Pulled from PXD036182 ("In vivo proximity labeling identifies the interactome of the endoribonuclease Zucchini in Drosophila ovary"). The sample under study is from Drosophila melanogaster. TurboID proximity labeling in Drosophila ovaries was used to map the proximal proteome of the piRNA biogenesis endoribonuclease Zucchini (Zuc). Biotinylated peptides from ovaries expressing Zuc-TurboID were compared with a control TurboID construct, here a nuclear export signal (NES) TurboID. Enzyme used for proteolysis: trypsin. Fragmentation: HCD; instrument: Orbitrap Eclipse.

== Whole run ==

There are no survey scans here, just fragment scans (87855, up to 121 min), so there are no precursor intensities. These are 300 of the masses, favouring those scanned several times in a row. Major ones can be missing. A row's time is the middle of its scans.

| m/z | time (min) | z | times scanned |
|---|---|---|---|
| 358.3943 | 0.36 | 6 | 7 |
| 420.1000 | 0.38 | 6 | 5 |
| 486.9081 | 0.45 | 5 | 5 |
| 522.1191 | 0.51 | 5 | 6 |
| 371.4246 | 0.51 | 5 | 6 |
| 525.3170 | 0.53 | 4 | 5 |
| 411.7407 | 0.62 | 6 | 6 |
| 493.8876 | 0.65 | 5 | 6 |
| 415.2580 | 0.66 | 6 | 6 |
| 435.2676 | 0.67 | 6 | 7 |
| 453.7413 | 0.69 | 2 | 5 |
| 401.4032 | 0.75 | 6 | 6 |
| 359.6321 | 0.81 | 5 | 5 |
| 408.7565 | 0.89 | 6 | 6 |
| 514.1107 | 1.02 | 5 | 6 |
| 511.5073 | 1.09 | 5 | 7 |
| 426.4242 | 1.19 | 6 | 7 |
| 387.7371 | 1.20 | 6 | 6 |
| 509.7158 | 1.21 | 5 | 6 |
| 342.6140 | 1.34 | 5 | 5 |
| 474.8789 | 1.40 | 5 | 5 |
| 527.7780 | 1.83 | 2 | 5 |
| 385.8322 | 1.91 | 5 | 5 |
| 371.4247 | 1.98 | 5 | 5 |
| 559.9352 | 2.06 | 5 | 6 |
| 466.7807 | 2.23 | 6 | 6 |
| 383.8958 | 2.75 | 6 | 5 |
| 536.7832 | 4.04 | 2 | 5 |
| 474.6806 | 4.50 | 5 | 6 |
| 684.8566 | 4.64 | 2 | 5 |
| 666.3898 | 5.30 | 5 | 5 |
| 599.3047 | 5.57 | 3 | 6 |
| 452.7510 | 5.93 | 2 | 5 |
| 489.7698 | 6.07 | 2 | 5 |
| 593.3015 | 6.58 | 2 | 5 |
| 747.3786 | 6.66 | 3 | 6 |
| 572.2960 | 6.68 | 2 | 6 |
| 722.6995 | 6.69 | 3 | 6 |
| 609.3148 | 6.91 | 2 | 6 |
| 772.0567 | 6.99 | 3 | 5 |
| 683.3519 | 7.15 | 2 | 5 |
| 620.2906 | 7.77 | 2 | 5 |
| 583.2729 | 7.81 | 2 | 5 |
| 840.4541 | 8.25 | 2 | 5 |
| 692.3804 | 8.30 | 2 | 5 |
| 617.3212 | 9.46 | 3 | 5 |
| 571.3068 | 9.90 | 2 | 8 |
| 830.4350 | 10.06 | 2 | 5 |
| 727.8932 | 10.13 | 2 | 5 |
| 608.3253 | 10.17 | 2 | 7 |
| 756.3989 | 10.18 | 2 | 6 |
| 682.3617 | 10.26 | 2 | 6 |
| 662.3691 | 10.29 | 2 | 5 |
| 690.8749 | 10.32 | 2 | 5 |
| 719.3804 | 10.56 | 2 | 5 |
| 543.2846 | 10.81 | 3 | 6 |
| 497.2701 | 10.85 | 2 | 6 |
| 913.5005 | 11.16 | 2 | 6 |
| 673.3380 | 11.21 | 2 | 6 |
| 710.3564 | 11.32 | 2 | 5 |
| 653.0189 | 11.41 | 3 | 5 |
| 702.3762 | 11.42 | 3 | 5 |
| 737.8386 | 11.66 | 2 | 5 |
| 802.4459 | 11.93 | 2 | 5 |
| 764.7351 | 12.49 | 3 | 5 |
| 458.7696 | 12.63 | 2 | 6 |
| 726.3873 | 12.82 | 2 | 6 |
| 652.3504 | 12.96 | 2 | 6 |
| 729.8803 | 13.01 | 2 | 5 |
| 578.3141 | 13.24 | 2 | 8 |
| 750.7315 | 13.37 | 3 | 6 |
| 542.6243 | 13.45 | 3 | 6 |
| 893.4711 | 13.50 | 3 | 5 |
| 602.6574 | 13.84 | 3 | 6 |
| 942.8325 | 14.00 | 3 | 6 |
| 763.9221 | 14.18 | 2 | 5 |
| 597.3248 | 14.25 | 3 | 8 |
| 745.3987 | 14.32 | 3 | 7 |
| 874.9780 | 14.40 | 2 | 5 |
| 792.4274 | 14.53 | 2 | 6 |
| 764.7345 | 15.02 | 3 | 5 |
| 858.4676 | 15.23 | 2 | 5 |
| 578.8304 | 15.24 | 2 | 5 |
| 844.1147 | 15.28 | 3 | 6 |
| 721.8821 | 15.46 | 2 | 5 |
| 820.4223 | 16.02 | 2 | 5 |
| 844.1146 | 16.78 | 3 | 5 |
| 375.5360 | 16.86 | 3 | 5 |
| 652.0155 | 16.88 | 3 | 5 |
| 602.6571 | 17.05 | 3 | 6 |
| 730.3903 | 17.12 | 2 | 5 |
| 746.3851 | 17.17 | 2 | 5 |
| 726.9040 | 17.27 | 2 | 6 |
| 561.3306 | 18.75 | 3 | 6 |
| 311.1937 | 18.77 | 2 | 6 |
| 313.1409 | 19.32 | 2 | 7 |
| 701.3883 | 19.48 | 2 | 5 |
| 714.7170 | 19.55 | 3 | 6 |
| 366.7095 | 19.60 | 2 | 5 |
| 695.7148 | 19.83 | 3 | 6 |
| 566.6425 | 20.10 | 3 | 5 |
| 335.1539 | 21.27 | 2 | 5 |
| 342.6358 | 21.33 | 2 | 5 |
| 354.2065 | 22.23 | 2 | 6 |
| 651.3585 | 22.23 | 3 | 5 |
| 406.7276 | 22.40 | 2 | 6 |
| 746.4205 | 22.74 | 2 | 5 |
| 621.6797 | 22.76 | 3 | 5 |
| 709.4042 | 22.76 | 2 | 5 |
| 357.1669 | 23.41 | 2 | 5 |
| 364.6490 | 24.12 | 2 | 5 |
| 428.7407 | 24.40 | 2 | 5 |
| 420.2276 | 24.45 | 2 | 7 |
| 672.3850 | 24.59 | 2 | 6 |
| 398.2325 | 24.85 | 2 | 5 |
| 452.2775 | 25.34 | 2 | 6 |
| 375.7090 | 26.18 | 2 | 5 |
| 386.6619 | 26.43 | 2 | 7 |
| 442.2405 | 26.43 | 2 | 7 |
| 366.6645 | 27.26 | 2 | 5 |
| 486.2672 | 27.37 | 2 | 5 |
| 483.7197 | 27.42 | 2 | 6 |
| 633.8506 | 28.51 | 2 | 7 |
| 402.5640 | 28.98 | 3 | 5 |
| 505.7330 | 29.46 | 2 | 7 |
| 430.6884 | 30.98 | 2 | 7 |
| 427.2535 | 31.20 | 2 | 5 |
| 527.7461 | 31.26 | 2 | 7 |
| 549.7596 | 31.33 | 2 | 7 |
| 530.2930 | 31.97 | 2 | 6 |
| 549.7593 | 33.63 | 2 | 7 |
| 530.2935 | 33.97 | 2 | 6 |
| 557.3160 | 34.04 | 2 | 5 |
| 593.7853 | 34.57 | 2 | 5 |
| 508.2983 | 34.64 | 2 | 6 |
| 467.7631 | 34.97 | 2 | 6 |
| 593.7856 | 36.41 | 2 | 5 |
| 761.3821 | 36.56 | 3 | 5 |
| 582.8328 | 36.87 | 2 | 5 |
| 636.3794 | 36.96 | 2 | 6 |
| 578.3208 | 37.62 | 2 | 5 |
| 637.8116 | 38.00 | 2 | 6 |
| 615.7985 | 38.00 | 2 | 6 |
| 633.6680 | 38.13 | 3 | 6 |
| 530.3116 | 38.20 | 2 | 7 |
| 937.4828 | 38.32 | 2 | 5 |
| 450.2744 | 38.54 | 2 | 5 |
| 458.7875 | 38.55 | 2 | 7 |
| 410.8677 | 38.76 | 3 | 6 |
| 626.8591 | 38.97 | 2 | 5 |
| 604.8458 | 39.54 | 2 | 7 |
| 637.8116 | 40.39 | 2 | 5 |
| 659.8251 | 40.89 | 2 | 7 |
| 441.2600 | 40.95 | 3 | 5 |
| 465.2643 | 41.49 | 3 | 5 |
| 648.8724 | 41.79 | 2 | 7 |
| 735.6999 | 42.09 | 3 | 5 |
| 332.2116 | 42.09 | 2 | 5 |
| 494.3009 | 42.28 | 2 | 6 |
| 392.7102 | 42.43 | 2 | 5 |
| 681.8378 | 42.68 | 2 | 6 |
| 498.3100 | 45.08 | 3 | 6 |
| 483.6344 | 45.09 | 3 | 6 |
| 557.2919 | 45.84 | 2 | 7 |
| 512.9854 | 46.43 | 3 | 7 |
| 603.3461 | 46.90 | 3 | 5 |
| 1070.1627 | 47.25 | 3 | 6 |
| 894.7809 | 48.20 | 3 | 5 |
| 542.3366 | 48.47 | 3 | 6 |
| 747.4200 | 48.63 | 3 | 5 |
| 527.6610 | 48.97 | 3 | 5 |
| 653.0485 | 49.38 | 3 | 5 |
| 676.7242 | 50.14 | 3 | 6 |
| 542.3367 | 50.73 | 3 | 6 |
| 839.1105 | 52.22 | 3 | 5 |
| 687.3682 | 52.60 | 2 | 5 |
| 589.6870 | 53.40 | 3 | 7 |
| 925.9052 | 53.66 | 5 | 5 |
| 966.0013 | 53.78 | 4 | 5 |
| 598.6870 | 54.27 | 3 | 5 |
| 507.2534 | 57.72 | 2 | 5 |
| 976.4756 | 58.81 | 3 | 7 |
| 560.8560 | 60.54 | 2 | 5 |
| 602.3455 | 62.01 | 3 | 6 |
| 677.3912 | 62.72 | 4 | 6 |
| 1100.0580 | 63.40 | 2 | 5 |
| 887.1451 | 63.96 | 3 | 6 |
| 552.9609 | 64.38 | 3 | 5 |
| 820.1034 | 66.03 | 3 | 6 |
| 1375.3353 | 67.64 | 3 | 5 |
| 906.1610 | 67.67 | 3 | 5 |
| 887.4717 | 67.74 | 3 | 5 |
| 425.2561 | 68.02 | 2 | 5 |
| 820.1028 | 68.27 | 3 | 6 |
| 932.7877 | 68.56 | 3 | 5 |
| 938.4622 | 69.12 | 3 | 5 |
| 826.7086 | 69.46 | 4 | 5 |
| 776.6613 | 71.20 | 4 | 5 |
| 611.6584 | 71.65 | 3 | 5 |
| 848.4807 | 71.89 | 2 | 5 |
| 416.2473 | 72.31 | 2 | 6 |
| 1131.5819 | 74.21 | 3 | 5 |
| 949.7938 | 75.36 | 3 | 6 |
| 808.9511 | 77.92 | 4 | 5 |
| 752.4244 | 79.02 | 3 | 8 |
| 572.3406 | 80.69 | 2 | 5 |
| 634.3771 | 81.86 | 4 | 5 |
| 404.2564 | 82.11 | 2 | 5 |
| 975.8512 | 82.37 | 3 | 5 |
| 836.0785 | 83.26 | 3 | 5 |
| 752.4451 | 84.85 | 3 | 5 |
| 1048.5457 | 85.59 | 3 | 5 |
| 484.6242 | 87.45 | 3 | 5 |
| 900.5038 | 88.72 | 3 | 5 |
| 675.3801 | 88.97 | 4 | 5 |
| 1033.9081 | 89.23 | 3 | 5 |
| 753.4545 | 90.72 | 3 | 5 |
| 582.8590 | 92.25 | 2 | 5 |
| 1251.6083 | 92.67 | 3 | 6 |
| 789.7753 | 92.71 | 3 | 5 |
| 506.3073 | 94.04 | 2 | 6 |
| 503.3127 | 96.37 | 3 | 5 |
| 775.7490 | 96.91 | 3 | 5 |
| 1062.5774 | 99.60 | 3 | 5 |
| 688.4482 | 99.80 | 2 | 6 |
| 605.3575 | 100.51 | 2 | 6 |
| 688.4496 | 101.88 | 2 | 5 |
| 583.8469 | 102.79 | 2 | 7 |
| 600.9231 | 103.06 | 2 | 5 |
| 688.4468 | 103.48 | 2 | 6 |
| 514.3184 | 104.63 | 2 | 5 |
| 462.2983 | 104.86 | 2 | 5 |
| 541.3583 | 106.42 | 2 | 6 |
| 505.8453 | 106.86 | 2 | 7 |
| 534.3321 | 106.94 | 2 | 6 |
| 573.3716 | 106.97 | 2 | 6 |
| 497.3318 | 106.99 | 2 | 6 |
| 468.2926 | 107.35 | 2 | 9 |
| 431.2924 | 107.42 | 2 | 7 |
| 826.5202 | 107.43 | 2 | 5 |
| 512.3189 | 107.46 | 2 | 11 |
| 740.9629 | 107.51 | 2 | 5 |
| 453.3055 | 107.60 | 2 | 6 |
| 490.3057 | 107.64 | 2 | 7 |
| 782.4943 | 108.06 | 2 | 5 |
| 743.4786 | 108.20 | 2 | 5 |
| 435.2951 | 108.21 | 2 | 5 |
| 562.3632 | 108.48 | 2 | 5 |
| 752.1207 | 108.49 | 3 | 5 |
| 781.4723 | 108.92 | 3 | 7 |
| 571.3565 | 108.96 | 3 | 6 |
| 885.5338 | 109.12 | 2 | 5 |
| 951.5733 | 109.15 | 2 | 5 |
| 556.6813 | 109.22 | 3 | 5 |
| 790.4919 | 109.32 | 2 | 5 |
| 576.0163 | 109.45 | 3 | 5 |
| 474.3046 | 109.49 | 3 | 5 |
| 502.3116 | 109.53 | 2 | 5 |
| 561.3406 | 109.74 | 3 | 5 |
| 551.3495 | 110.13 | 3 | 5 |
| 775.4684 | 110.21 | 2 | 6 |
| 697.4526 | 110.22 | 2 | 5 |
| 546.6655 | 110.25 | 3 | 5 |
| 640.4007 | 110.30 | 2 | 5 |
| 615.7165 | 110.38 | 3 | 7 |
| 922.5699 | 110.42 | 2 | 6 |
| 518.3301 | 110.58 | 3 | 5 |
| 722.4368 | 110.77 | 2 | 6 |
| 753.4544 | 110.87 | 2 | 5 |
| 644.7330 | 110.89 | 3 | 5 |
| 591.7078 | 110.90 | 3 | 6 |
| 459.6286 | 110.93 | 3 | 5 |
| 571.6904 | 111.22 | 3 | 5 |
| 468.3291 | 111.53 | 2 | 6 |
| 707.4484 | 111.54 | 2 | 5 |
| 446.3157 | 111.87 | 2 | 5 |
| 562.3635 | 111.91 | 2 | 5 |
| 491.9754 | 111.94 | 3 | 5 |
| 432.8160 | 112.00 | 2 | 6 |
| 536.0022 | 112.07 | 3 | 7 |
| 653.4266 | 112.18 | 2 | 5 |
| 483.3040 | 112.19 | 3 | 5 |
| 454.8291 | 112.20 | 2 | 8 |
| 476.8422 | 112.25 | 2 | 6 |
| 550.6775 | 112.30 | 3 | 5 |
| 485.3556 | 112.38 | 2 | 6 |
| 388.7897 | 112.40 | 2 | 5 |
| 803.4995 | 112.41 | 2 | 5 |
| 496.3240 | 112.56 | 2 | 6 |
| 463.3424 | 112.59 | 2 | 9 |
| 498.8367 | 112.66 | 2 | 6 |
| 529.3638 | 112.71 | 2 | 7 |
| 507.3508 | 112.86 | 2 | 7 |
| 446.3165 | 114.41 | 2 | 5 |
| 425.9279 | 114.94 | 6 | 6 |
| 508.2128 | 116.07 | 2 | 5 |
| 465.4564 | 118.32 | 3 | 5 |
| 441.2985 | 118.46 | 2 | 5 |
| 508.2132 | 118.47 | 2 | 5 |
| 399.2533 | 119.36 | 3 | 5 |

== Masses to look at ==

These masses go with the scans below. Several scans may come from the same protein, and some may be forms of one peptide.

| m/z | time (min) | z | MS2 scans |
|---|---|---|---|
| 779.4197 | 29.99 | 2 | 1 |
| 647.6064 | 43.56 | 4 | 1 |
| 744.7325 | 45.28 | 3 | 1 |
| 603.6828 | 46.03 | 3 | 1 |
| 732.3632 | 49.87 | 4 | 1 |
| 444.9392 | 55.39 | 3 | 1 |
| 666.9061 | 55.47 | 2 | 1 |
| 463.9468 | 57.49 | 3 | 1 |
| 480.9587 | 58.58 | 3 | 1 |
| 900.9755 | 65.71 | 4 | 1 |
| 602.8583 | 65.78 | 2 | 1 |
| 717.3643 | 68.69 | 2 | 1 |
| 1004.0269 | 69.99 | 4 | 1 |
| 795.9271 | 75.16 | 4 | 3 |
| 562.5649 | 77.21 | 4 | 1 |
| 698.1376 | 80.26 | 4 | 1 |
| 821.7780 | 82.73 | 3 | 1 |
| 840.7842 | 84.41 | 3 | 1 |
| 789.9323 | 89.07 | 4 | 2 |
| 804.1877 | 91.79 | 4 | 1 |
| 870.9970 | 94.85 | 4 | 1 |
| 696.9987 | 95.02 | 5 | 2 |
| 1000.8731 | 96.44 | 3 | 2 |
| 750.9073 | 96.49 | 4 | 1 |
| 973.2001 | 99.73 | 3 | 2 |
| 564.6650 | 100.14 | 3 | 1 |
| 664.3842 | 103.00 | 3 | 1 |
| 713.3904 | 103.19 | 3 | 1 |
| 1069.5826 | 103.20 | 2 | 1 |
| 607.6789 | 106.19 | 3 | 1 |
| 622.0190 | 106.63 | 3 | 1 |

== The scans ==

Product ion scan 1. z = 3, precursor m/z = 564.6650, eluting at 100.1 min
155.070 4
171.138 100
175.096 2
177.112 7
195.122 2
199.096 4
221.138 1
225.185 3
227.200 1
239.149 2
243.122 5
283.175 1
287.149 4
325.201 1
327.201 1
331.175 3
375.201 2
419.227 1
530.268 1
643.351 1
Top candidate: NPLQILVSAIINSGPR
How sure: 0.60
Other possibilities: none close
Protein: Small ribosomal subunit protein uS7A (RpS5a, Q24186), if the peptide is right
Peak identities: 530.268 [y5+] | 643.351 [y6+]

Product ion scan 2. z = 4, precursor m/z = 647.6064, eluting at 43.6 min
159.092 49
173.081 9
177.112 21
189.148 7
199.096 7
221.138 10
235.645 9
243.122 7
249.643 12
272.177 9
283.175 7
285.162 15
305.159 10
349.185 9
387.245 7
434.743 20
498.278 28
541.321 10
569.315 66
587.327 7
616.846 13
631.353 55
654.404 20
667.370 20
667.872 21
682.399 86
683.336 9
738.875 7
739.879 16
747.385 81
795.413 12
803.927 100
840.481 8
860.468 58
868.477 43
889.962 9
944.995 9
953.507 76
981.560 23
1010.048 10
Top candidate: RVNQAIWLLC[+57.0215]TGAREAAFRNIK
How sure: 0.45
Other possibilities: RVNQAIWLIC[+57.0215]TGAREAAFRNIK 0.45
Protein: Small ribosomal subunit protein uS7A (RpS5a, Q24186) (or a close relative)
Peak identities (top candidate): 159.092 [imm(W)] | 249.643 [b4++] | 285.162 [b5++] | 434.743 [b7++] | 498.278 [b4+] | 541.321 [a5+] | 569.315 [b5+] | 616.846 [y11++] | 654.404 [a6+] | 667.370 [y12++] | 667.872 [y12++ 13C] | 682.399 [b6+] | 738.875 [y13-NH3++] | 747.385 [y13++] | 795.413 [y14-NH3++] | 803.927 [y14++] | 840.481 [a7+] | 860.468 [y15++] | 868.477 [b7+] | 944.995 [y16-NH3++] | 953.507 [y16++] | 981.560 [b8+] | 1010.048 [y17++]

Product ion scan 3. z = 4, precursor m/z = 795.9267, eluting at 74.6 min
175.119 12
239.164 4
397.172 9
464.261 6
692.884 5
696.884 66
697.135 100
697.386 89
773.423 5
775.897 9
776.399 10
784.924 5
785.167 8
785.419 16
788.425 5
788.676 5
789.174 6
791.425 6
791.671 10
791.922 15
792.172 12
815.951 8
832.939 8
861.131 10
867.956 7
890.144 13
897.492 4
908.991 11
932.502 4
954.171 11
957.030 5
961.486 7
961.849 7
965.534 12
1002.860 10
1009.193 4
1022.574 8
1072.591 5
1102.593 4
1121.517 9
Top candidate: [-17.0265]-QAVDVSPLRRVNQAIWLLC[+57.0215]TGAREAAFR
How sure: 0.45
Other possibilities: [-17.0265]-QAVDVSPLRRVNQAIWLIC[+57.0215]TGAREAAFR 0.45
Protein: Small ribosomal subunit protein uS7A (RpS5a, Q24186) (or a close relative)
Peak identities (top candidate): 175.119 [y1+] | 397.172 [b4+] | 464.261 [y4+] | 775.897 [y13++] | 776.399 [y13++ 13C] | 791.425 [precursor-H2O++++] | 791.671 [precursor-NH3++++] | 791.922 [precursor-NH3++++ 13C] | 792.172 [precursor-NH3++++ 13C2] | 815.951 [b15++] | 867.956 [y15++] | 908.991 [b16++] | 957.030 [b17-NH3++] | 961.486 [y9-NH3+] | 965.534 [b17++] | 1002.860 [b27+++] | 1121.517 [y10-NH3+]

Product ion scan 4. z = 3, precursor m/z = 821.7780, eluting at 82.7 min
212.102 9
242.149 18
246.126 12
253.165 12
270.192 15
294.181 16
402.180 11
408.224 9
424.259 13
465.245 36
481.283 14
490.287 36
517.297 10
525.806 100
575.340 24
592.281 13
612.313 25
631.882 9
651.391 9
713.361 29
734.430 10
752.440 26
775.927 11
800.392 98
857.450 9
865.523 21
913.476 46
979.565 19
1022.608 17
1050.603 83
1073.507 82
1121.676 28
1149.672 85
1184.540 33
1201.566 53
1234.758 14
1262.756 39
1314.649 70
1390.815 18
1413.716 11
Top candidate: LRPNLGTLNAVLQC[+57.0215]ISTFGNFK
How sure: 0.99
Other possibilities: none close
Protein: Small ribosomal subunit protein mS39 (Ptcd3, A1Z9A8)
Peak identities: 212.102 [internal-PN] | 242.149 [internal-LQ] | 253.165 [b2-NH3+] | 270.192 [b2+] | 294.181 [y2+] | 402.180 [internal-LQC[+57.0215]] | 408.224 [y3+] | 424.259 [b8-H2O++] | 465.245 [y4+] | 481.283 [b4+] | 490.287 [b9++] | 517.297 [b10-NH3++] | 525.806 [b10++] | 575.340 [b11++] | 592.281 [y10-H2O++] | 612.313 [y5+] | 631.882 [b12++] | 651.391 [b6+] | 713.361 [y6+] | 734.430 [b7-H2O+] | 752.440 [b7+] | 775.927 [b14++] | 800.392 [y7+] | 865.523 [b8+] | 913.476 [y8+] | 979.565 [b9+] | 1022.608 [a10+] | 1050.603 [b10+] | 1073.507 [y9+] | 1121.676 [a11+] | 1149.672 [b11+] | 1184.540 [y10-NH3+] | 1201.566 [y10+] | 1234.758 [a12+] | 1262.756 [b12+] | 1314.649 [y11+] | 1390.815 [b13+] | 1413.716 [y12+]

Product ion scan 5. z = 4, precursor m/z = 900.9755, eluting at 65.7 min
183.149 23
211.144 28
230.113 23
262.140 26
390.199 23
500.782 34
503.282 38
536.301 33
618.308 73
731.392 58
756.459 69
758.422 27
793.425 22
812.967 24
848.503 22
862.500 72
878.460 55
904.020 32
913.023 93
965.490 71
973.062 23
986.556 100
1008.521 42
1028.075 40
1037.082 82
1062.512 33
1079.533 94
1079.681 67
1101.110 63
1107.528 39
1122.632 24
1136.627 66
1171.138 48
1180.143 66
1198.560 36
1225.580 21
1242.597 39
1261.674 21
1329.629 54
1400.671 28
Top candidate: TAQIRPYAVAAVLRNVTFTQASYNSFIDLQDK
How sure: 0.99
Other possibilities: none close
Protein: Phenylalanine--tRNA ligase beta subunit (beta-PheRS, Q9VCA5)
Peak identities: 230.113 [internal-TQ] | 262.140 [y2+] | 390.199 [y3+] | 500.782 [b9++] | 503.282 [y4+] | 536.301 [b10++] | 618.308 [y5+] | 731.392 [y6+] | 812.967 [b15++] | 862.500 [b16++] | 878.460 [y7+] | 904.020 [b17-H2O++] | 913.023 [b17++] | 965.490 [y8+] | 986.556 [b18++] | 1028.075 [b19-H2O++] | 1037.082 [b19++] | 1062.512 [y9-NH3+] | 1079.533 [y9+] | 1101.110 [b20++] | 1136.627 [b21++] | 1171.138 [b22-H2O++] | 1180.143 [b22++] | 1225.580 [y10-NH3+] | 1242.597 [y10+] | 1261.674 [b23++] | 1329.629 [y11+] | 1400.671 [y12+]

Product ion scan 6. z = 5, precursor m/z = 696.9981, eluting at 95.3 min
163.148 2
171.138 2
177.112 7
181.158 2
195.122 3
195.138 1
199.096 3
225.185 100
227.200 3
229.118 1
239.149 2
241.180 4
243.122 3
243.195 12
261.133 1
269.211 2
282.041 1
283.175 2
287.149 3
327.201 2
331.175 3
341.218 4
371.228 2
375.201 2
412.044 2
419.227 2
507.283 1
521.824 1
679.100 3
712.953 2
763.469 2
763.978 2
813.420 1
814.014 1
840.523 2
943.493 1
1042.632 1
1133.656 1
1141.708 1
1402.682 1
Top candidate: IDIPANRYDLLC[+57.0215]LEGLVTGLLVFQGKLKPPK
How sure: 0.60
Other possibilities: none close
Protein: Phenylalanine--tRNA ligase beta subunit (beta-PheRS, Q9VCA5), if the peptide is right
Peak identities: 229.118 [b2+] | 341.218 [y3+] | 521.824 [y9++] | 712.953 [y13++] | 763.469 [y14++] | 943.493 [b8+] | 1042.632 [y9+] | 1141.708 [y10+]

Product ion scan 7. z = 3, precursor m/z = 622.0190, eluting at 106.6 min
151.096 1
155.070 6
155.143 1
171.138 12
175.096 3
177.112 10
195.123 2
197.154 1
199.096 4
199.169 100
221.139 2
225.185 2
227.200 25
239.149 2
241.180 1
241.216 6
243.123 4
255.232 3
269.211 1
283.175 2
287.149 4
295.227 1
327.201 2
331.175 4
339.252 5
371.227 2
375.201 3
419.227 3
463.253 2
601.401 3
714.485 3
Top candidate: VSFTGQMLGDILTLLVR at M+1
How sure: 0.60
Other possibilities: none close
Protein: Small ribosomal subunit protein mS39 (Ptcd3, A1Z9A8), if the peptide is right
Peak identities: 601.401 [y5+] | 714.485 [y6+]

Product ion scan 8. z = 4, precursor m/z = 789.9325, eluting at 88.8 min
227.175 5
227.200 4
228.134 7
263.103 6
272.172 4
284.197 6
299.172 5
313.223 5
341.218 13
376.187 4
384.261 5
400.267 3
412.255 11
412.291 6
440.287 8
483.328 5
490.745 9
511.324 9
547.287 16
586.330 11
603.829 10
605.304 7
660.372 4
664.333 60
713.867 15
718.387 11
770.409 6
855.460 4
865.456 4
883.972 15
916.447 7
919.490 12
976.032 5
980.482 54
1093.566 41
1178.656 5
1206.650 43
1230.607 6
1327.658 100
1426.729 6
Top candidate: RYGEVLFDILIAGGLLVPGGSISQDGEKPR
How sure: 0.99
Other possibilities: none close
Protein: Protein krasavietz (kra, Q9VNE2)
Peak identities: 227.175 [internal-IL] | 228.134 [internal-GGL] | 263.103 [internal-FD] | 272.172 [y2+] | 284.197 [internal-GLL] | 299.172 [internal-IAGG] | 341.218 [internal-GGLL] | 376.187 [internal-LFD] | 400.267 [y3+] | 490.745 [b8++] | 547.287 [b9++] | 586.330 [y5+] | 603.829 [b10++] | 605.304 [b5+] | 660.372 [b11++] | 664.333 [y13++] | 713.867 [y14++] | 718.387 [b6+] | 770.409 [y15++] | 855.460 [y17++] | 865.456 [b7+] | 883.972 [y18++] | 916.447 [y8+] | 919.490 [y19++] | 976.032 [y20++] | 980.482 [b8+] | 1093.566 [b9+] | 1178.656 [a10+] | 1206.650 [b10+] | 1230.607 [y12+] | 1327.658 [y13+] | 1426.729 [y14+]

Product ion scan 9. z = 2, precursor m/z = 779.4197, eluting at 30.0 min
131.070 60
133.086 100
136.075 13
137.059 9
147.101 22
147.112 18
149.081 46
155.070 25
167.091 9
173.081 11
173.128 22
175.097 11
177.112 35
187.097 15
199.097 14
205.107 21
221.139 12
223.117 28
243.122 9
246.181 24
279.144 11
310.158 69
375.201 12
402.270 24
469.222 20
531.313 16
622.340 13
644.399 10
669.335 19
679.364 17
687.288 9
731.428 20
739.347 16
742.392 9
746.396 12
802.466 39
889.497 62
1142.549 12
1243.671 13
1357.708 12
Top candidate: SLNK[+226.0776]SASIEGVVK
How sure: 0.90
Other possibilities: none close
Protein: Ribosomal L1 domain-containing protein CG13096 (CG13096, Q9VLK2)
Peak identities: 147.112 [y1+] | 173.128 [a2+] | 246.181 [y2+] | 402.270 [y4+] | 531.313 [y5+] | 622.340 [y10++] | 644.399 [y6+] | 669.335 [b4+] | 679.364 [y11++] | 731.428 [y7+] | 739.347 [b5-NH3+] | 802.466 [y8+] | 889.497 [y9+] | 1243.671 [y10+] | 1357.708 [y11+]

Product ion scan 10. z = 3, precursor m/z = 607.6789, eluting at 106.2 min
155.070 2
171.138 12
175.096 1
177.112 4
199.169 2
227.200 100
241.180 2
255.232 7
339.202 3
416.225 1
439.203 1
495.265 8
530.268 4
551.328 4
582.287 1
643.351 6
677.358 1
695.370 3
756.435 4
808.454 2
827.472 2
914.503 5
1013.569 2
Top candidate: ENPLQILVSAIINSGPR
How sure: 0.99
Other possibilities: none close
Protein: Small ribosomal subunit protein uS7A (RpS5a, Q24186)
Peak identities: 416.225 [y4+] | 530.268 [y5+] | 582.287 [b5+] | 643.351 [y6+] | 677.358 [b6-H2O+] | 695.370 [b6+] | 756.435 [y7+] | 808.454 [b7+] | 827.472 [y8+] | 914.503 [y9+] | 1013.569 [y10+]

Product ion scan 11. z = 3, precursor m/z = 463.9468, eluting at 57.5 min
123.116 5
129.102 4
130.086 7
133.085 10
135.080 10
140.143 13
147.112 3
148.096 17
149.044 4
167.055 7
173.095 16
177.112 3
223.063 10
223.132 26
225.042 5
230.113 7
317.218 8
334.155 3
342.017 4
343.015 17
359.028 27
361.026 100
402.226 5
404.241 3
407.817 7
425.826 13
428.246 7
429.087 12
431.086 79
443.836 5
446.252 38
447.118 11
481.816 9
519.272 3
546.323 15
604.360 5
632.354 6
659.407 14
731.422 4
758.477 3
Top candidate: [+57.0215]-KWFLVITQLGK
How sure: 0.20
Other possibilities: K[+57.0215]WFLVITQLGK 0.15
Protein: AT13539p (BcDNA:AT13539, Q9VPP7), if the peptide is right
Peak identities (top candidate): 129.102 [y1-H2O+] | 130.086 [y1-NH3+] | 147.112 [y1+] | 317.218 [y3+] | 428.246 [y4-NH3+] | 519.272 [b3+] | 546.323 [y5+] | 604.360 [a4+] | 632.354 [b4+] | 659.407 [y6+] | 731.422 [b5+] | 758.477 [y7+]

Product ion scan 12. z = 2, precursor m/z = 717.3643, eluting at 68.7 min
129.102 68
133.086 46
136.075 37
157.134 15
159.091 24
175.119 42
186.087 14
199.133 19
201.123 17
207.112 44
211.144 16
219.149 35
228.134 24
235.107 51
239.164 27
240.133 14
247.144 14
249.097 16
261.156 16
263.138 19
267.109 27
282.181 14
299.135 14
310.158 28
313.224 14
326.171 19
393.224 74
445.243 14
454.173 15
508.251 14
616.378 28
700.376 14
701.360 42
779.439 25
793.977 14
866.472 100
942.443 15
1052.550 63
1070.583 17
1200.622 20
Top candidate: SFFWSYILQSR
How sure: 0.99
Other possibilities: none close
Protein: MIP05539p (Dmel\CG31195, Q8IN49)
Peak identities: 136.075 [imm(Y)] | 159.091 [imm(W)] | 175.119 [y1+] | 207.112 [a2+] | 235.107 [b2+] | 616.378 [y5+] | 779.439 [y6+] | 866.472 [y7+] | 1052.550 [y8+]

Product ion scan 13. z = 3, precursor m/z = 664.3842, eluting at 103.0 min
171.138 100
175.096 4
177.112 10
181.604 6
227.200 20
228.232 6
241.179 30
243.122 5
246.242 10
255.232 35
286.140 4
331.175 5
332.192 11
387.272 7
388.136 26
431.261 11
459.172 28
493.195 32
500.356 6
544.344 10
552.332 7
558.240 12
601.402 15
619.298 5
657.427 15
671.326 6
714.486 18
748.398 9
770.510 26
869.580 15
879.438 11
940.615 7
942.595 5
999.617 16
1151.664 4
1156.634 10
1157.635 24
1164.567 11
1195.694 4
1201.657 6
Top candidate: KVSFTGQMLGDILTLLVR
How sure: 0.99
Other possibilities: none close
Protein: Small ribosomal subunit protein mS39 (Ptcd3, A1Z9A8)
Peak identities: 387.272 [y3+] | 500.356 [y4+] | 601.402 [y5+] | 714.486 [y6+] | 748.398 [b7+] | 879.438 [b8+] | 942.595 [y8+] | 999.617 [y9+] | 1164.567 [b11+]

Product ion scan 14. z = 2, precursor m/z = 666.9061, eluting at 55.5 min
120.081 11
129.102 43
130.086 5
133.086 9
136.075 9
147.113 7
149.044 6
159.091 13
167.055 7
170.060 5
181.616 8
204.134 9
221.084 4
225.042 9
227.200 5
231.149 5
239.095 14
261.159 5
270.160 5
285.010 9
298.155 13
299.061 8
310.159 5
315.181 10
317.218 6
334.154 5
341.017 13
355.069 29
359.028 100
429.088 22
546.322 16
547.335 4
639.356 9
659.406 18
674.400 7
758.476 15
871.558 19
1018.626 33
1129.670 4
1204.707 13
Top candidate: KWFLVITQLGK
How sure: 0.99
Other possibilities: none close
Protein: AT13539p (BcDNA:AT13539, Q9VPP7)
Peak identities: 120.081 [imm(F)] | 129.102 [y1-H2O+] | 130.086 [y1-NH3+] | 147.113 [y1+] | 159.091 [imm(W)] | 204.134 [y2+] | 298.155 [b2-NH3+] | 315.181 [b2+] | 317.218 [y3+] | 546.322 [y5+] | 659.406 [y6+] | 674.400 [b5+] | 758.476 [y7+] | 871.558 [y8+] | 1018.626 [y9+] | 1129.670 [b9+] | 1204.707 [y10+]

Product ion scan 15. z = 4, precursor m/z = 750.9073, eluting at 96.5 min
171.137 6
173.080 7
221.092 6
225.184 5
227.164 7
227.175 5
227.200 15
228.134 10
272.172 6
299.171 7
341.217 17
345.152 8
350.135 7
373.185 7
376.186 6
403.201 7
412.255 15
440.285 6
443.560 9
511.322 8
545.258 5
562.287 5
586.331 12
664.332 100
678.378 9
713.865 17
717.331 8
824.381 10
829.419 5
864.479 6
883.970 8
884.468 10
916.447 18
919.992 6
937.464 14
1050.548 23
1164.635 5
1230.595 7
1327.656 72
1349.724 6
Relative to scan 8, the neutral mass is about 156.10 Da lighter. The peaks in common include that scan's y2+, y5+, y8+, y12+, y13+, y13++, y14++ and y18++. Shifted by that mass: that scan's b6+ to 562.287 (b5+ here), b8+ to 824.381 (b7+ here), b9+ to 937.464 (b8+ here), b10+ to 1050.548 (b9+ here).
Top candidate: YGEVLFDILIAGGLLVPGGSISQDGEKPR
How sure: 0.99
Other possibilities: none close
Protein: Protein krasavietz (kra, Q9VNE2)
Peak identities: 221.092 [b2+] | 227.175 [internal-IL] | 228.134 [internal-GGL] | 272.172 [y2+] | 299.171 [internal-IAGG] | 341.217 [internal-GGLL] | 350.135 [b3+] | 376.186 [internal-LFD] | 562.287 [b5+] | 586.331 [y5+] | 664.332 [y13++] | 713.865 [y14++] | 824.381 [b7+] | 829.419 [y7+] | 883.970 [y18++] | 884.468 [y18++ 13C] | 916.447 [y8+] | 937.464 [b8+] | 1050.548 [b9+] | 1230.595 [y12+] | 1327.656 [y13+]

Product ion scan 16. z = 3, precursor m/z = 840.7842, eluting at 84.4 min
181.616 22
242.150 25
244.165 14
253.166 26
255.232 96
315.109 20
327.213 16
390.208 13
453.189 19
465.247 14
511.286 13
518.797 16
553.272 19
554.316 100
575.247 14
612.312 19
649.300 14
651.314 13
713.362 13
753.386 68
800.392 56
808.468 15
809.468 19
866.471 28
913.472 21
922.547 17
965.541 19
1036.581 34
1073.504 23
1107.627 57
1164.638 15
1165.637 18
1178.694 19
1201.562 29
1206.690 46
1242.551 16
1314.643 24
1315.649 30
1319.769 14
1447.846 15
Top candidate: [+57.0215]-LRPNLGTLNAVLQC[+57.0215]ISTFGNFK
How sure: 0.50
Other possibilities: none close
Protein: Small ribosomal subunit protein mS39 (Ptcd3, A1Z9A8), if the peptide is right
Peak identities: 242.150 [internal-LQ] | 327.213 [b2+] | 465.247 [y4+] | 518.797 [b9++] | 554.316 [b10++] | 612.312 [y5+] | 713.362 [y6+] | 800.392 [y7+] | 809.468 [b7+] | 913.472 [y8+] | 922.547 [b8+] | 1036.581 [b9+] | 1073.504 [y9+] | 1107.627 [b10+] | 1178.694 [a11+] | 1201.562 [y10+] | 1206.690 [b11+] | 1314.643 [y11+] | 1315.649 [y11+ 13C] | 1319.769 [b12+] | 1447.846 [b13+]

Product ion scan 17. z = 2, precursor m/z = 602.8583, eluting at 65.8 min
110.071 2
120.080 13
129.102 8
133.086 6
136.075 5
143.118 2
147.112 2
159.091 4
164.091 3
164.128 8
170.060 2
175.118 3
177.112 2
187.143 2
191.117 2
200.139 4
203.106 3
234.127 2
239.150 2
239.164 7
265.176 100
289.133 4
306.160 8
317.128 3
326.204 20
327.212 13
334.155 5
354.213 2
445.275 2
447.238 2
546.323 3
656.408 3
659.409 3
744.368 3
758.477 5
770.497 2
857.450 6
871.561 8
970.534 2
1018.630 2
Against scan 14, this peptide measures about 128.10 Da lighter. Shared peaks include scan 14's y1+, y5+, y6+, y7+, y8+ and y9+.
Top candidate: WFLVITQLGK
How sure: 0.99
Other possibilities: none close
Protein: AT13539p (BcDNA:AT13539, Q9VPP7)
Peak identities: 120.080 [imm(F)] | 129.102 [y1-H2O+] | 147.112 [y1+] | 159.091 [imm(W)] | 306.160 [a2+] | 334.155 [b2+] | 445.275 [y4+] | 447.238 [b3+] | 546.323 [y5+] | 659.409 [y6+] | 758.477 [y7+] | 871.561 [y8+] | 1018.630 [y9+]

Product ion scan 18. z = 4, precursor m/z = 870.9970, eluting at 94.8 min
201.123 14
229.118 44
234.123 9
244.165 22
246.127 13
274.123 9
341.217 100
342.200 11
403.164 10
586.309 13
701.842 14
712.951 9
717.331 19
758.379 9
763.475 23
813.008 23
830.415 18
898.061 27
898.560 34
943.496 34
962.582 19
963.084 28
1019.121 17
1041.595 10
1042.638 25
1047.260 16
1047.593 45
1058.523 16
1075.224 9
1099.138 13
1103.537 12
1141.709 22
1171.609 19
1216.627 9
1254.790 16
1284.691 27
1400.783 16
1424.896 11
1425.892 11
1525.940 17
Top candidate: IDIPANRYDLLC[+57.0215]LEGLVTGLLVFQGKLKPPK
How sure: 0.99
Other possibilities: none close
Protein: Phenylalanine--tRNA ligase beta subunit (beta-PheRS, Q9VCA5)
Peak identities: 201.123 [a2+] | 229.118 [b2+] | 244.165 [y2+] | 246.127 [internal-LC[+57.0215]-CO] | 274.123 [internal-LC[+57.0215]] | 341.217 [y3+] | 342.200 [b3+] | 403.164 [internal-C[+57.0215]LE] | 586.309 [b10++] | 712.951 [y13++] | 717.331 [internal-PANRYD] | 763.475 [y14++] | 813.008 [y15++] | 898.061 [y17++] | 898.560 [y17++ 13C] | 943.496 [b8+] | 962.582 [y18++] | 963.084 [y18++ 13C] | 1019.121 [y19++] | 1042.638 [y9+] | 1047.260 [y28+++] | 1047.593 [b28+++] | 1058.523 [b9+] | 1099.138 [y20++] | 1141.709 [y10+] | 1171.609 [b10+] | 1254.790 [y11+] | 1284.691 [b11+] | 1424.896 [y13+] | 1425.892 [y13+ 13C] | 1525.940 [y14+]

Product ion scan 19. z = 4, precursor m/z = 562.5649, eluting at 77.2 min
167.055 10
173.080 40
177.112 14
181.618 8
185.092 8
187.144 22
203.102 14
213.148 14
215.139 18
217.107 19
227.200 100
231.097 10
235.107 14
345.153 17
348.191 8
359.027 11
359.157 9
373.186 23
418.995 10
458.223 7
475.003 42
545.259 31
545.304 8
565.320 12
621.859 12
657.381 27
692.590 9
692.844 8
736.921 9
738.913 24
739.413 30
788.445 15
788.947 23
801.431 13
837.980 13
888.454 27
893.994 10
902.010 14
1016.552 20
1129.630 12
Top candidate: LTTEQVVYAIIKSAHFGLEK
How sure: 0.99
Other possibilities: none close
Protein: LD23647p (Dmel\CG5787, Q9VK59)
Peak identities: 187.144 [a2+] | 215.139 [b2+] | 348.191 [internal-YAI] | 359.157 [internal-TEQ] | 458.223 [internal-TEQV] | 565.320 [y10++] | 621.859 [y11++] | 657.381 [y12++] | 738.913 [y13++] | 739.413 [y13++ 13C] | 788.445 [y14++] | 788.947 [y14++ 13C] | 837.980 [y15++] | 888.454 [y8+] | 902.010 [y16++] | 1016.552 [y9+] | 1129.630 [y10+]

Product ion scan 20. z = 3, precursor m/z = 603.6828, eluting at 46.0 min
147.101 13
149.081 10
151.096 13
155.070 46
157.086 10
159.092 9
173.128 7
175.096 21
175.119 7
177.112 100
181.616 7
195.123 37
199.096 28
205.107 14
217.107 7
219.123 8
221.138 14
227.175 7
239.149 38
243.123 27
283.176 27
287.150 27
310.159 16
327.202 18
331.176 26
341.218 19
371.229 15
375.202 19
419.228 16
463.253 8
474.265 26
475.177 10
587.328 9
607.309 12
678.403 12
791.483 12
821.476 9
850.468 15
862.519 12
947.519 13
Top candidate: K[+226.0776]PLILAPPESPVPPK
How sure: 0.40
Other possibilities: none close
Protein: Ribosomal L1 domain-containing protein CG13096 (CG13096, Q9VLK2), if the peptide is right
Peak identities: 341.218 [y3+] | 474.265 [y9++] | 678.403 [b4+] | 791.483 [b5+] | 850.468 [y8+] | 862.519 [b6+] | 947.519 [y9+]

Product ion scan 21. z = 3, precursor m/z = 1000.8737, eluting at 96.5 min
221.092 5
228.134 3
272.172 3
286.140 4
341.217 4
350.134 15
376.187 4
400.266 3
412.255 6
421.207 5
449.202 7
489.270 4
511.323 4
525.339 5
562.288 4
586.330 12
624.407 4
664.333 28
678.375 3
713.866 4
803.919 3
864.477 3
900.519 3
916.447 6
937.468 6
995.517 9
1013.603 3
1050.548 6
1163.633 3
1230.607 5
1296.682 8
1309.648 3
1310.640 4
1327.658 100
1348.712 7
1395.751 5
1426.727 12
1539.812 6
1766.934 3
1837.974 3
The same neutral mass as scan 15, at another charge and at about the same time. Shared peaks include scan 15's b9+, y2+, y5+, y8+, y12+, y13+, y13++ and y14++.
Top candidate: YGEVLFDILIAGGLLVPGGSISQDGEKPR
How sure: 0.99
Other possibilities: none close
Protein: Protein krasavietz (kra, Q9VNE2)
Peak identities: 221.092 [b2+] | 228.134 [internal-GGL] | 272.172 [y2+] | 286.140 [internal-GEV] | 341.217 [internal-GGLL] | 350.134 [b3+] | 376.187 [internal-LFD] | 400.266 [y3+] | 421.207 [a4+] | 449.202 [b4+] | 489.270 [internal-EVLF] | 562.288 [b5+] | 586.330 [y5+] | 664.333 [y13++] | 713.866 [y14++] | 916.447 [y8+] | 937.468 [b8+] | 1050.548 [b9+] | 1163.633 [b10+] | 1230.607 [y12+] | 1309.648 [y13-H2O+] | 1310.640 [y13-NH3+] | 1327.658 [y13+] | 1348.712 [b13+] | 1426.727 [y14+] | 1539.812 [y15+] | 1766.934 [y18+] | 1837.974 [y19+]

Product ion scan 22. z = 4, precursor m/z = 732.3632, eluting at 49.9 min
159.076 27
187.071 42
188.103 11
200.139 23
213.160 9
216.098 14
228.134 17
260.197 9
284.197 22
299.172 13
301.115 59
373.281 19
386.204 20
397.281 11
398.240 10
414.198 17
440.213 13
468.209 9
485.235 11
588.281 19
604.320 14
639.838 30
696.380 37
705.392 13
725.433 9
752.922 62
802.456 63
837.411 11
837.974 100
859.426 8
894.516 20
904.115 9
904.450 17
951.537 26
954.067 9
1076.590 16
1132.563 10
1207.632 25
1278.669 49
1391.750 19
Top candidate: unidentified

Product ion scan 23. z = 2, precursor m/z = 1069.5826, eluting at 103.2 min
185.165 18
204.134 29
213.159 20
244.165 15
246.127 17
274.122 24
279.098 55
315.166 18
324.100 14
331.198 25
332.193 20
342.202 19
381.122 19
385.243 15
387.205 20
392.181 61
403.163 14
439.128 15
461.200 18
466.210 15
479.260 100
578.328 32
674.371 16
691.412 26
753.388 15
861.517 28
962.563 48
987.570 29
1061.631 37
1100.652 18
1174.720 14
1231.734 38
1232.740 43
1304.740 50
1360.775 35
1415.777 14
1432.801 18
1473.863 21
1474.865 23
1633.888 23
Top candidate: YDLLC[+57.0215]LEGLVTGLLVFQGK
How sure: 0.99
Other possibilities: none close
Protein: Phenylalanine--tRNA ligase beta subunit (beta-PheRS, Q9VCA5)
Peak identities: 185.165 [internal-LV-CO] | 204.134 [y2+] | 213.159 [internal-LV] | 246.127 [internal-LC[+57.0215]-CO] | 274.122 [internal-LC[+57.0215]] | 279.098 [b2+] | 315.166 [y3-NH3+] | 332.193 [y3+] | 342.202 [internal-DLL] | 385.243 [internal-TGLL] | 387.205 [internal-LLC[+57.0215]] | 392.181 [b3+] | 403.163 [internal-C[+57.0215]LE] | 479.260 [y4+] | 578.328 [y5+] | 691.412 [y6+] | 861.517 [y8+] | 962.563 [y9+] | 1061.631 [y10+] | 1174.720 [y11+] | 1231.734 [y12+] | 1232.740 [y12+ 13C] | 1360.775 [y13+] | 1473.863 [y14+] | 1474.865 [y14+ 13C] | 1633.888 [y15+]

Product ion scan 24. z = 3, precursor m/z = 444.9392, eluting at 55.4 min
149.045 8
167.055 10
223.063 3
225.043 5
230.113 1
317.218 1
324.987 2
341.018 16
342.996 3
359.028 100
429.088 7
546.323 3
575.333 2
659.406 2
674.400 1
Same neutral mass as scan 14, at another charge and at about the same time. Recurring here: that scan's b5+, y3+, y5+ and y6+.
Top candidate: KWFLVITQLGK
How sure: 0.90
Other possibilities: none close
Protein: AT13539p (BcDNA:AT13539, Q9VPP7)
Peak identities: 317.218 [y3+] | 546.323 [y5+] | 575.333 [b4+] | 659.406 [y6+] | 674.400 [b5+]

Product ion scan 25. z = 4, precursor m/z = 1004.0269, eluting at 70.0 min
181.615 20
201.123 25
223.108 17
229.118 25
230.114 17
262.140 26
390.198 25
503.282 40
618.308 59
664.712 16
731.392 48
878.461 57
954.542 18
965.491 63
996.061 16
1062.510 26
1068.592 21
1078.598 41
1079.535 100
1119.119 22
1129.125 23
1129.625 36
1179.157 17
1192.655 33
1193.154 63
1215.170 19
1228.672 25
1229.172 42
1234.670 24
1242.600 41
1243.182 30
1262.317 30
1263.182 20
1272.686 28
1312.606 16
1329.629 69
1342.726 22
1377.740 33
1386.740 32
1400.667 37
Relative to scan 5, this peptide measures about 412.21 Da heavier. Shared peaks include scan 5's y5+, y6+, y7+, y8+, y9+, y10+, y11+ and y12+. Shifted by that mass, divided by the ion's charge: scan 5's b16++ to 1068.592 (b20++ here), b17++ to 1119.119 (b21++ here), b18++ to 1192.655 (b22++ here), b19++ to 1243.182 (b23++ here), b21++ to 1342.726 (b25++ here).
Top candidate: IDPSTAQIRPYAVAAVLRNVTFTQASYNSFIDLQDK
How sure: 0.90
Other possibilities: none close
Protein: Phenylalanine--tRNA ligase beta subunit (beta-PheRS, Q9VCA5)
Peak identities: 201.123 [a2+] | 229.118 [b2+] | 230.114 [internal-TQ] | 262.140 [y2+] | 390.198 [y3+] | 503.282 [y4+] | 618.308 [y5+] | 731.392 [y6+] | 878.461 [y7+] | 965.491 [y8+] | 1062.510 [y9-NH3+] | 1068.592 [b20++] | 1079.535 [y9+] | 1119.119 [b21++] | 1192.655 [b22++] | 1193.154 [b22++ 13C] | 1234.670 [b23-NH3++] | 1242.600 [y10+] | 1243.182 [b23++] | 1262.317 [y34+++] | 1312.606 [y11-NH3+] | 1329.629 [y11+] | 1342.726 [b25++] | 1377.740 [b26-NH3++] | 1400.667 [y12+]

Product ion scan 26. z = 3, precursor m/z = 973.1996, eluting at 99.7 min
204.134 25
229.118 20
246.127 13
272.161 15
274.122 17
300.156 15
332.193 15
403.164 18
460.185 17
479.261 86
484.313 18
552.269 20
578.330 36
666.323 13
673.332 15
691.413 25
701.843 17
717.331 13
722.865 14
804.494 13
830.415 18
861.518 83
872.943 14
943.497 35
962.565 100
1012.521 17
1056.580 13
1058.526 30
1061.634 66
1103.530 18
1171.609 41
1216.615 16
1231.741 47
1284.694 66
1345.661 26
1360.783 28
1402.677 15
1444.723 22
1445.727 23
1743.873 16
Against scan 18, this peptide measures about 563.38 Da lighter. The peaks in common include that scan's b2+, b8+, b9+, b10+ and b11+. Shifted by that mass: that scan's y9+ to 479.261 (y4+ here), y10+ to 578.330 (y5+ here), y11+ to 691.413 (y6+ here), y13+ to 861.518 (y8+ here), y14+ to 962.565 (y9+ here).
Top candidate: IDIPANRYDLLC[+57.0215]LEGLVTGLLVFQGK
How sure: 0.99
Other possibilities: none close
Protein: Phenylalanine--tRNA ligase beta subunit (beta-PheRS, Q9VCA5)
Peak identities: 204.134 [y2+] | 229.118 [b2+] | 246.127 [internal-LC[+57.0215]-CO] | 272.161 [internal-TGL] | 274.122 [internal-LC[+57.0215]] | 300.156 [internal-LEG] | 332.193 [y3+] | 403.164 [internal-C[+57.0215]LE] | 460.185 [internal-C[+57.0215]LEG] | 479.261 [y4+] | 578.330 [y5+] | 691.413 [y6+] | 717.331 [internal-PANRYD] | 722.865 [b12++] | 804.494 [y7+] | 861.518 [y8+] | 943.497 [b8+] | 962.565 [y9+] | 1058.526 [b9+] | 1061.634 [y10+] | 1171.609 [b10+] | 1231.741 [y12+] | 1284.694 [b11+] | 1360.783 [y13+] | 1444.723 [b12+] | 1445.727 [b12+ 13C] | 1743.873 [b15+]

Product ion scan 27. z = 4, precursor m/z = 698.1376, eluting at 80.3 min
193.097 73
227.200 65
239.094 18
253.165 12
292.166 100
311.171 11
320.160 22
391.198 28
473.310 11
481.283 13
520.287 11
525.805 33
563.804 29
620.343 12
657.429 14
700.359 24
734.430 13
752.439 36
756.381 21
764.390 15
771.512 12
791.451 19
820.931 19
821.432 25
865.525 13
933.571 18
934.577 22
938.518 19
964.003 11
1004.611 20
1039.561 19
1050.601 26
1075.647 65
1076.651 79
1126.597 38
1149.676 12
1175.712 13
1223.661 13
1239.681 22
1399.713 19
Against scan 4, this peptide measures about 326.21 Da heavier. Shared peaks include scan 4's b4+, b7+, b8+, b10+, b10++ and b11+. Moved by the same mass: scan 4's y3+ to 734.430 (y6+ here), y4+ to 791.451 (y7+ here), y5+ to 938.518 (y8+ here), y6+ to 1039.561 (y9+ here), y7+ to 1126.597 (y10+ here).
Top candidate: LRPNLGTLNAVLQC[+57.0215]ISTFGNFKVAR
How sure: 0.99
Other possibilities: none close
Protein: Small ribosomal subunit protein mS39 (Ptcd3, A1Z9A8)
Peak identities: 253.165 [b2-NH3+] | 481.283 [b4+] | 520.287 [y9++] | 525.805 [b10++] | 563.804 [y10++] | 620.343 [y11++] | 700.359 [y12++] | 734.430 [y6+] | 752.439 [b7+] | 764.390 [y13++] | 791.451 [y7+] | 820.931 [y14++] | 821.432 [y14++ 13C] | 865.525 [b8+] | 938.518 [y8+] | 1039.561 [y9+] | 1050.601 [b10+] | 1126.597 [y10+] | 1149.676 [b11+] | 1239.681 [y11+] | 1399.713 [y12+]

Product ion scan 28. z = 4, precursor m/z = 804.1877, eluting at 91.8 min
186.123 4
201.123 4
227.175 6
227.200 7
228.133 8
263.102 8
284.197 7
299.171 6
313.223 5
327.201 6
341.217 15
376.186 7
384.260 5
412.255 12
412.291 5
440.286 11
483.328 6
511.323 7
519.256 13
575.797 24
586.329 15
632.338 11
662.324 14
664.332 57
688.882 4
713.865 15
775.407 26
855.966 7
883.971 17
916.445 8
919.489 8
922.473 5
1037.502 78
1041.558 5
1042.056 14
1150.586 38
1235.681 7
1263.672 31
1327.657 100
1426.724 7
Top candidate: no reliable match

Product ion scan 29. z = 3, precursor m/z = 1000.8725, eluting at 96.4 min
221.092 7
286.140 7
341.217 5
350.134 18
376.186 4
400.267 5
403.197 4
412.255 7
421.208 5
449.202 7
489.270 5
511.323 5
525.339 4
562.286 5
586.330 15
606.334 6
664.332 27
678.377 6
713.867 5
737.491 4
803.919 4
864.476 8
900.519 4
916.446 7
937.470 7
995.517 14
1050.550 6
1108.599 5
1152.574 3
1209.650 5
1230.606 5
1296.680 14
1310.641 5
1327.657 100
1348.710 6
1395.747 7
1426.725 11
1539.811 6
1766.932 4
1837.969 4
Same precursor as scan 21 and at about the same time. The peaks in common include that scan's y12+, y13+, y13++, y14+, y14++, y15+, y18+ and y19+.
Top candidate: YGEVLFDILIAGGLLVPGGSISQDGEKPR
How sure: 0.99
Other possibilities: none close
Protein: Protein krasavietz (kra, Q9VNE2)
Peak identities: 221.092 [b2+] | 286.140 [internal-GEV] | 341.217 [internal-GGLL] | 350.134 [b3+] | 376.186 [internal-LFD] | 400.267 [y3+] | 421.208 [a4+] | 449.202 [b4+] | 489.270 [internal-EVLF] | 562.286 [b5+] | 586.330 [y5+] | 664.332 [y13++] | 713.867 [y14++] | 916.446 [y8+] | 937.470 [b8+] | 1050.550 [b9+] | 1230.606 [y12+] | 1310.641 [y13-NH3+] | 1327.657 [y13+] | 1348.710 [b13+] | 1426.725 [y14+] | 1539.811 [y15+] | 1766.932 [y18+] | 1837.969 [y19+]

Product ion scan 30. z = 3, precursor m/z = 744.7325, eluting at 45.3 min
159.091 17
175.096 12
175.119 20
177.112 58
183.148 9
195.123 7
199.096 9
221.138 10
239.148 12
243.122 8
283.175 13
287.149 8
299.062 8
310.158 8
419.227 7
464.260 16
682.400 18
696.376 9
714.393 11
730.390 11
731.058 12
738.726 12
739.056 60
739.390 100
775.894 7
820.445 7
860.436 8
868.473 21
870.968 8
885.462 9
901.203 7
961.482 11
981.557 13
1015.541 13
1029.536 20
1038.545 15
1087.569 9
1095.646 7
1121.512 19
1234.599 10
Top candidate: RVNQAIWLLC[+57.0215]TGAREAAFR
How sure: 0.45
Other possibilities: RVNQAIWLIC[+57.0215]TGAREAAFR 0.45
Protein: Small ribosomal subunit protein uS7A (RpS5a, Q24186) (or a close relative)
Peak identities (top candidate): 159.091 [imm(W)] | 175.119 [y1+] | 239.148 [b2-NH3+] | 464.260 [y4+] | 682.400 [b6+] | 738.726 [precursor-H2O+++] | 739.056 [precursor-NH3+++] | 739.390 [precursor-NH3+++ 13C] | 775.894 [y13++] | 820.445 [y7+] | 860.436 [y8-NH3+] | 868.473 [b7+] | 961.482 [y9-NH3+] | 981.557 [b8+] | 1029.536 [b18++] | 1038.545 [y18++] | 1121.512 [y10-NH3+] | 1234.599 [y11-NH3+]

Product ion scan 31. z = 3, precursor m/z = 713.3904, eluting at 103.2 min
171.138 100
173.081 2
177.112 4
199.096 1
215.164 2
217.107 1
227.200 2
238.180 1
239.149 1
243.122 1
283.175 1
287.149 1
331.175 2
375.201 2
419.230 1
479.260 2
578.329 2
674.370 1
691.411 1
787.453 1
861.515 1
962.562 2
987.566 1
The same neutral mass as scan 23, at another charge and at about the same time. Recurring here: scan 23's y4+, y5+, y6+, y8+ and y9+.
Top candidate: YDLLC[+57.0215]LEGLVTGLLVFQGK
How sure: 0.90
Other possibilities: none close
Protein: Phenylalanine--tRNA ligase beta subunit (beta-PheRS, Q9VCA5)
Peak identities: 479.260 [y4+] | 578.329 [y5+] | 691.411 [y6+] | 861.515 [y8+] | 962.562 [y9+]

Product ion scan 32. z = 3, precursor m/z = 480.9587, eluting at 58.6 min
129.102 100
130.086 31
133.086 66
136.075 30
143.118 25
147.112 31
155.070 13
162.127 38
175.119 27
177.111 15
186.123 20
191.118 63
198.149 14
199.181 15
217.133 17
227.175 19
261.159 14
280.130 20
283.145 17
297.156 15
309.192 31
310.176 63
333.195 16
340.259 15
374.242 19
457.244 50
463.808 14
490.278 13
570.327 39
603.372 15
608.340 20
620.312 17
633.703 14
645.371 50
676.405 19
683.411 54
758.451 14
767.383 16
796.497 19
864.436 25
Top candidate: [+57.0215]-AFQKIILLFYK
How sure: 0.55
Other possibilities: AFQK[+57.0215]IILLFYK 0.15
Protein: Protein krasavietz (kra, Q9VNE2), if the peptide is right
Peak identities (top candidate): 129.102 [y1-H2O+] | 130.086 [y1-NH3+] | 136.075 [imm(Y)] | 147.112 [y1+] | 310.176 [y2+] | 340.259 [internal-IIL] | 374.242 [internal-LLF] | 457.244 [y3+] | 570.327 [y4+] | 645.371 [b5+] | 683.411 [y5+] | 758.451 [b6+] | 796.497 [y6+]

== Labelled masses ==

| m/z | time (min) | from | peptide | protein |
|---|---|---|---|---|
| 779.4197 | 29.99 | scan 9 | SLNK[+226.0776]SASIEGVVK | CG13096 |
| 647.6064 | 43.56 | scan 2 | RVNQAIWLLC[+57.0215]TGAREAAFRNIK (I or L uncertain) | RpS5a (or a close relative) |
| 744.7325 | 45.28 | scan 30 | RVNQAIWLLC[+57.0215]TGAREAAFR (I or L uncertain) | RpS5a (or a close relative) |
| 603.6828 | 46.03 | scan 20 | K[+226.0776]PLILAPPESPVPPK (only a guess) | CG13096, if the peptide is right |
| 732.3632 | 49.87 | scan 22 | unassigned | - |
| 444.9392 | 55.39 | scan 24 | KWFLVITQLGK | AT13539p (Q9VPP7) |
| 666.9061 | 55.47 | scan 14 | KWFLVITQLGK | AT13539p (Q9VPP7) |
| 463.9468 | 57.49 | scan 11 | [+57.0215]-KWFLVITQLGK (only a guess) | AT13539p (Q9VPP7), if the peptide is right |
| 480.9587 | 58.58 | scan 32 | [+57.0215]-AFQKIILLFYK (uncertain) | kra, if the peptide is right |
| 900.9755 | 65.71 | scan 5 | TAQIRPYAVAAVLRNVTFTQASYNSFIDLQDK | beta-PheRS |
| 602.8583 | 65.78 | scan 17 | WFLVITQLGK | AT13539p (Q9VPP7) |
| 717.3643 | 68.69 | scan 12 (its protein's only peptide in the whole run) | SFFWSYILQSR | MIP05539p (Q8IN49) (rests on one peptide) |
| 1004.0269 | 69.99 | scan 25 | IDPSTAQIRPYAVAAVLRNVTFTQASYNSFIDLQDK | beta-PheRS |
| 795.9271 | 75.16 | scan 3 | [-17.0265]-QAVDVSPLRRVNQAIWLLC[+57.0215]TGAREAAFR (I or L uncertain) | RpS5a (or a close relative) |
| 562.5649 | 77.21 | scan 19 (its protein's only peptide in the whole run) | LTTEQVVYAIIKSAHFGLEK | LD23647p (Q9VK59) (rests on one peptide) |
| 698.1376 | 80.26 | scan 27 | LRPNLGTLNAVLQC[+57.0215]ISTFGNFKVAR | Ptcd3 |
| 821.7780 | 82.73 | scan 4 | LRPNLGTLNAVLQC[+57.0215]ISTFGNFK | Ptcd3 |
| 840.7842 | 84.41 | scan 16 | [+57.0215]-LRPNLGTLNAVLQC[+57.0215]ISTFGNFK (only a guess) | Ptcd3, if the peptide is right |
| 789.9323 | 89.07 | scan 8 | RYGEVLFDILIAGGLLVPGGSISQDGEKPR | kra |
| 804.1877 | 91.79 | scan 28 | unassigned | - |
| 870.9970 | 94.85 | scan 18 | IDIPANRYDLLC[+57.0215]LEGLVTGLLVFQGKLKPPK | beta-PheRS |
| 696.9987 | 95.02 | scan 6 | IDIPANRYDLLC[+57.0215]LEGLVTGLLVFQGKLKPPK (uncertain) | beta-PheRS, if the peptide is right |
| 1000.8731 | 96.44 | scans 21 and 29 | YGEVLFDILIAGGLLVPGGSISQDGEKPR | kra |
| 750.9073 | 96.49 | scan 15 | YGEVLFDILIAGGLLVPGGSISQDGEKPR | kra |
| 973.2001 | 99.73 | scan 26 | IDIPANRYDLLC[+57.0215]LEGLVTGLLVFQGK | beta-PheRS |
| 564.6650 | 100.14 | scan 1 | NPLQILVSAIINSGPR (uncertain) | RpS5a, if the peptide is right |
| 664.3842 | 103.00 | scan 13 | KVSFTGQMLGDILTLLVR | Ptcd3 |
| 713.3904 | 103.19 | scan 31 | YDLLC[+57.0215]LEGLVTGLLVFQGK | beta-PheRS |
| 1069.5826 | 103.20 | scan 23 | YDLLC[+57.0215]LEGLVTGLLVFQGK | beta-PheRS |
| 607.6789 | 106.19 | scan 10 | ENPLQILVSAIINSGPR | RpS5a |
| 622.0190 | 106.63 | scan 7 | VSFTGQMLGDILTLLVR at M+1 (uncertain) | Ptcd3, if the peptide is right |

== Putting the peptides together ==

- Scans 2, 3, 10 and 30: 4 peptides of Small ribosomal subunit protein uS7A (RpS5a, Q24186). These scans cover residues 130-146 and 161-191 of its 228 residues. 3 of the peptides could also come from a close relative. Scan 1 may belong here too.
- Scans 4, 13 and 27: 3 peptides of Small ribosomal subunit protein mS39 (Ptcd3, A1Z9A8). These scans cover residues 297-321 and 543-560 of its 652 residues. Scans 7 and 16 may belong here too.
- Scans 5, 18, 23, 25, 26 and 31: 5 peptides of Phenylalanine--tRNA ligase beta subunit (beta-PheRS, Q9VCA5). These scans cover residues 66-96 and 110-145 of its 589 residues. Scan 6 may belong here too.
- Scans 8, 15, 21 and 29: 2 peptides of Protein krasavietz (kra, Q9VNE2). These scans cover residues 64-93 of its 422 residues. Scan 32 may belong here too.
- Scans 14, 17 and 24: 2 peptides of AT13539p (BcDNA:AT13539, Q9VPP7). These scans cover residues 36-46 of its 141 residues. Scan 11 may belong here too.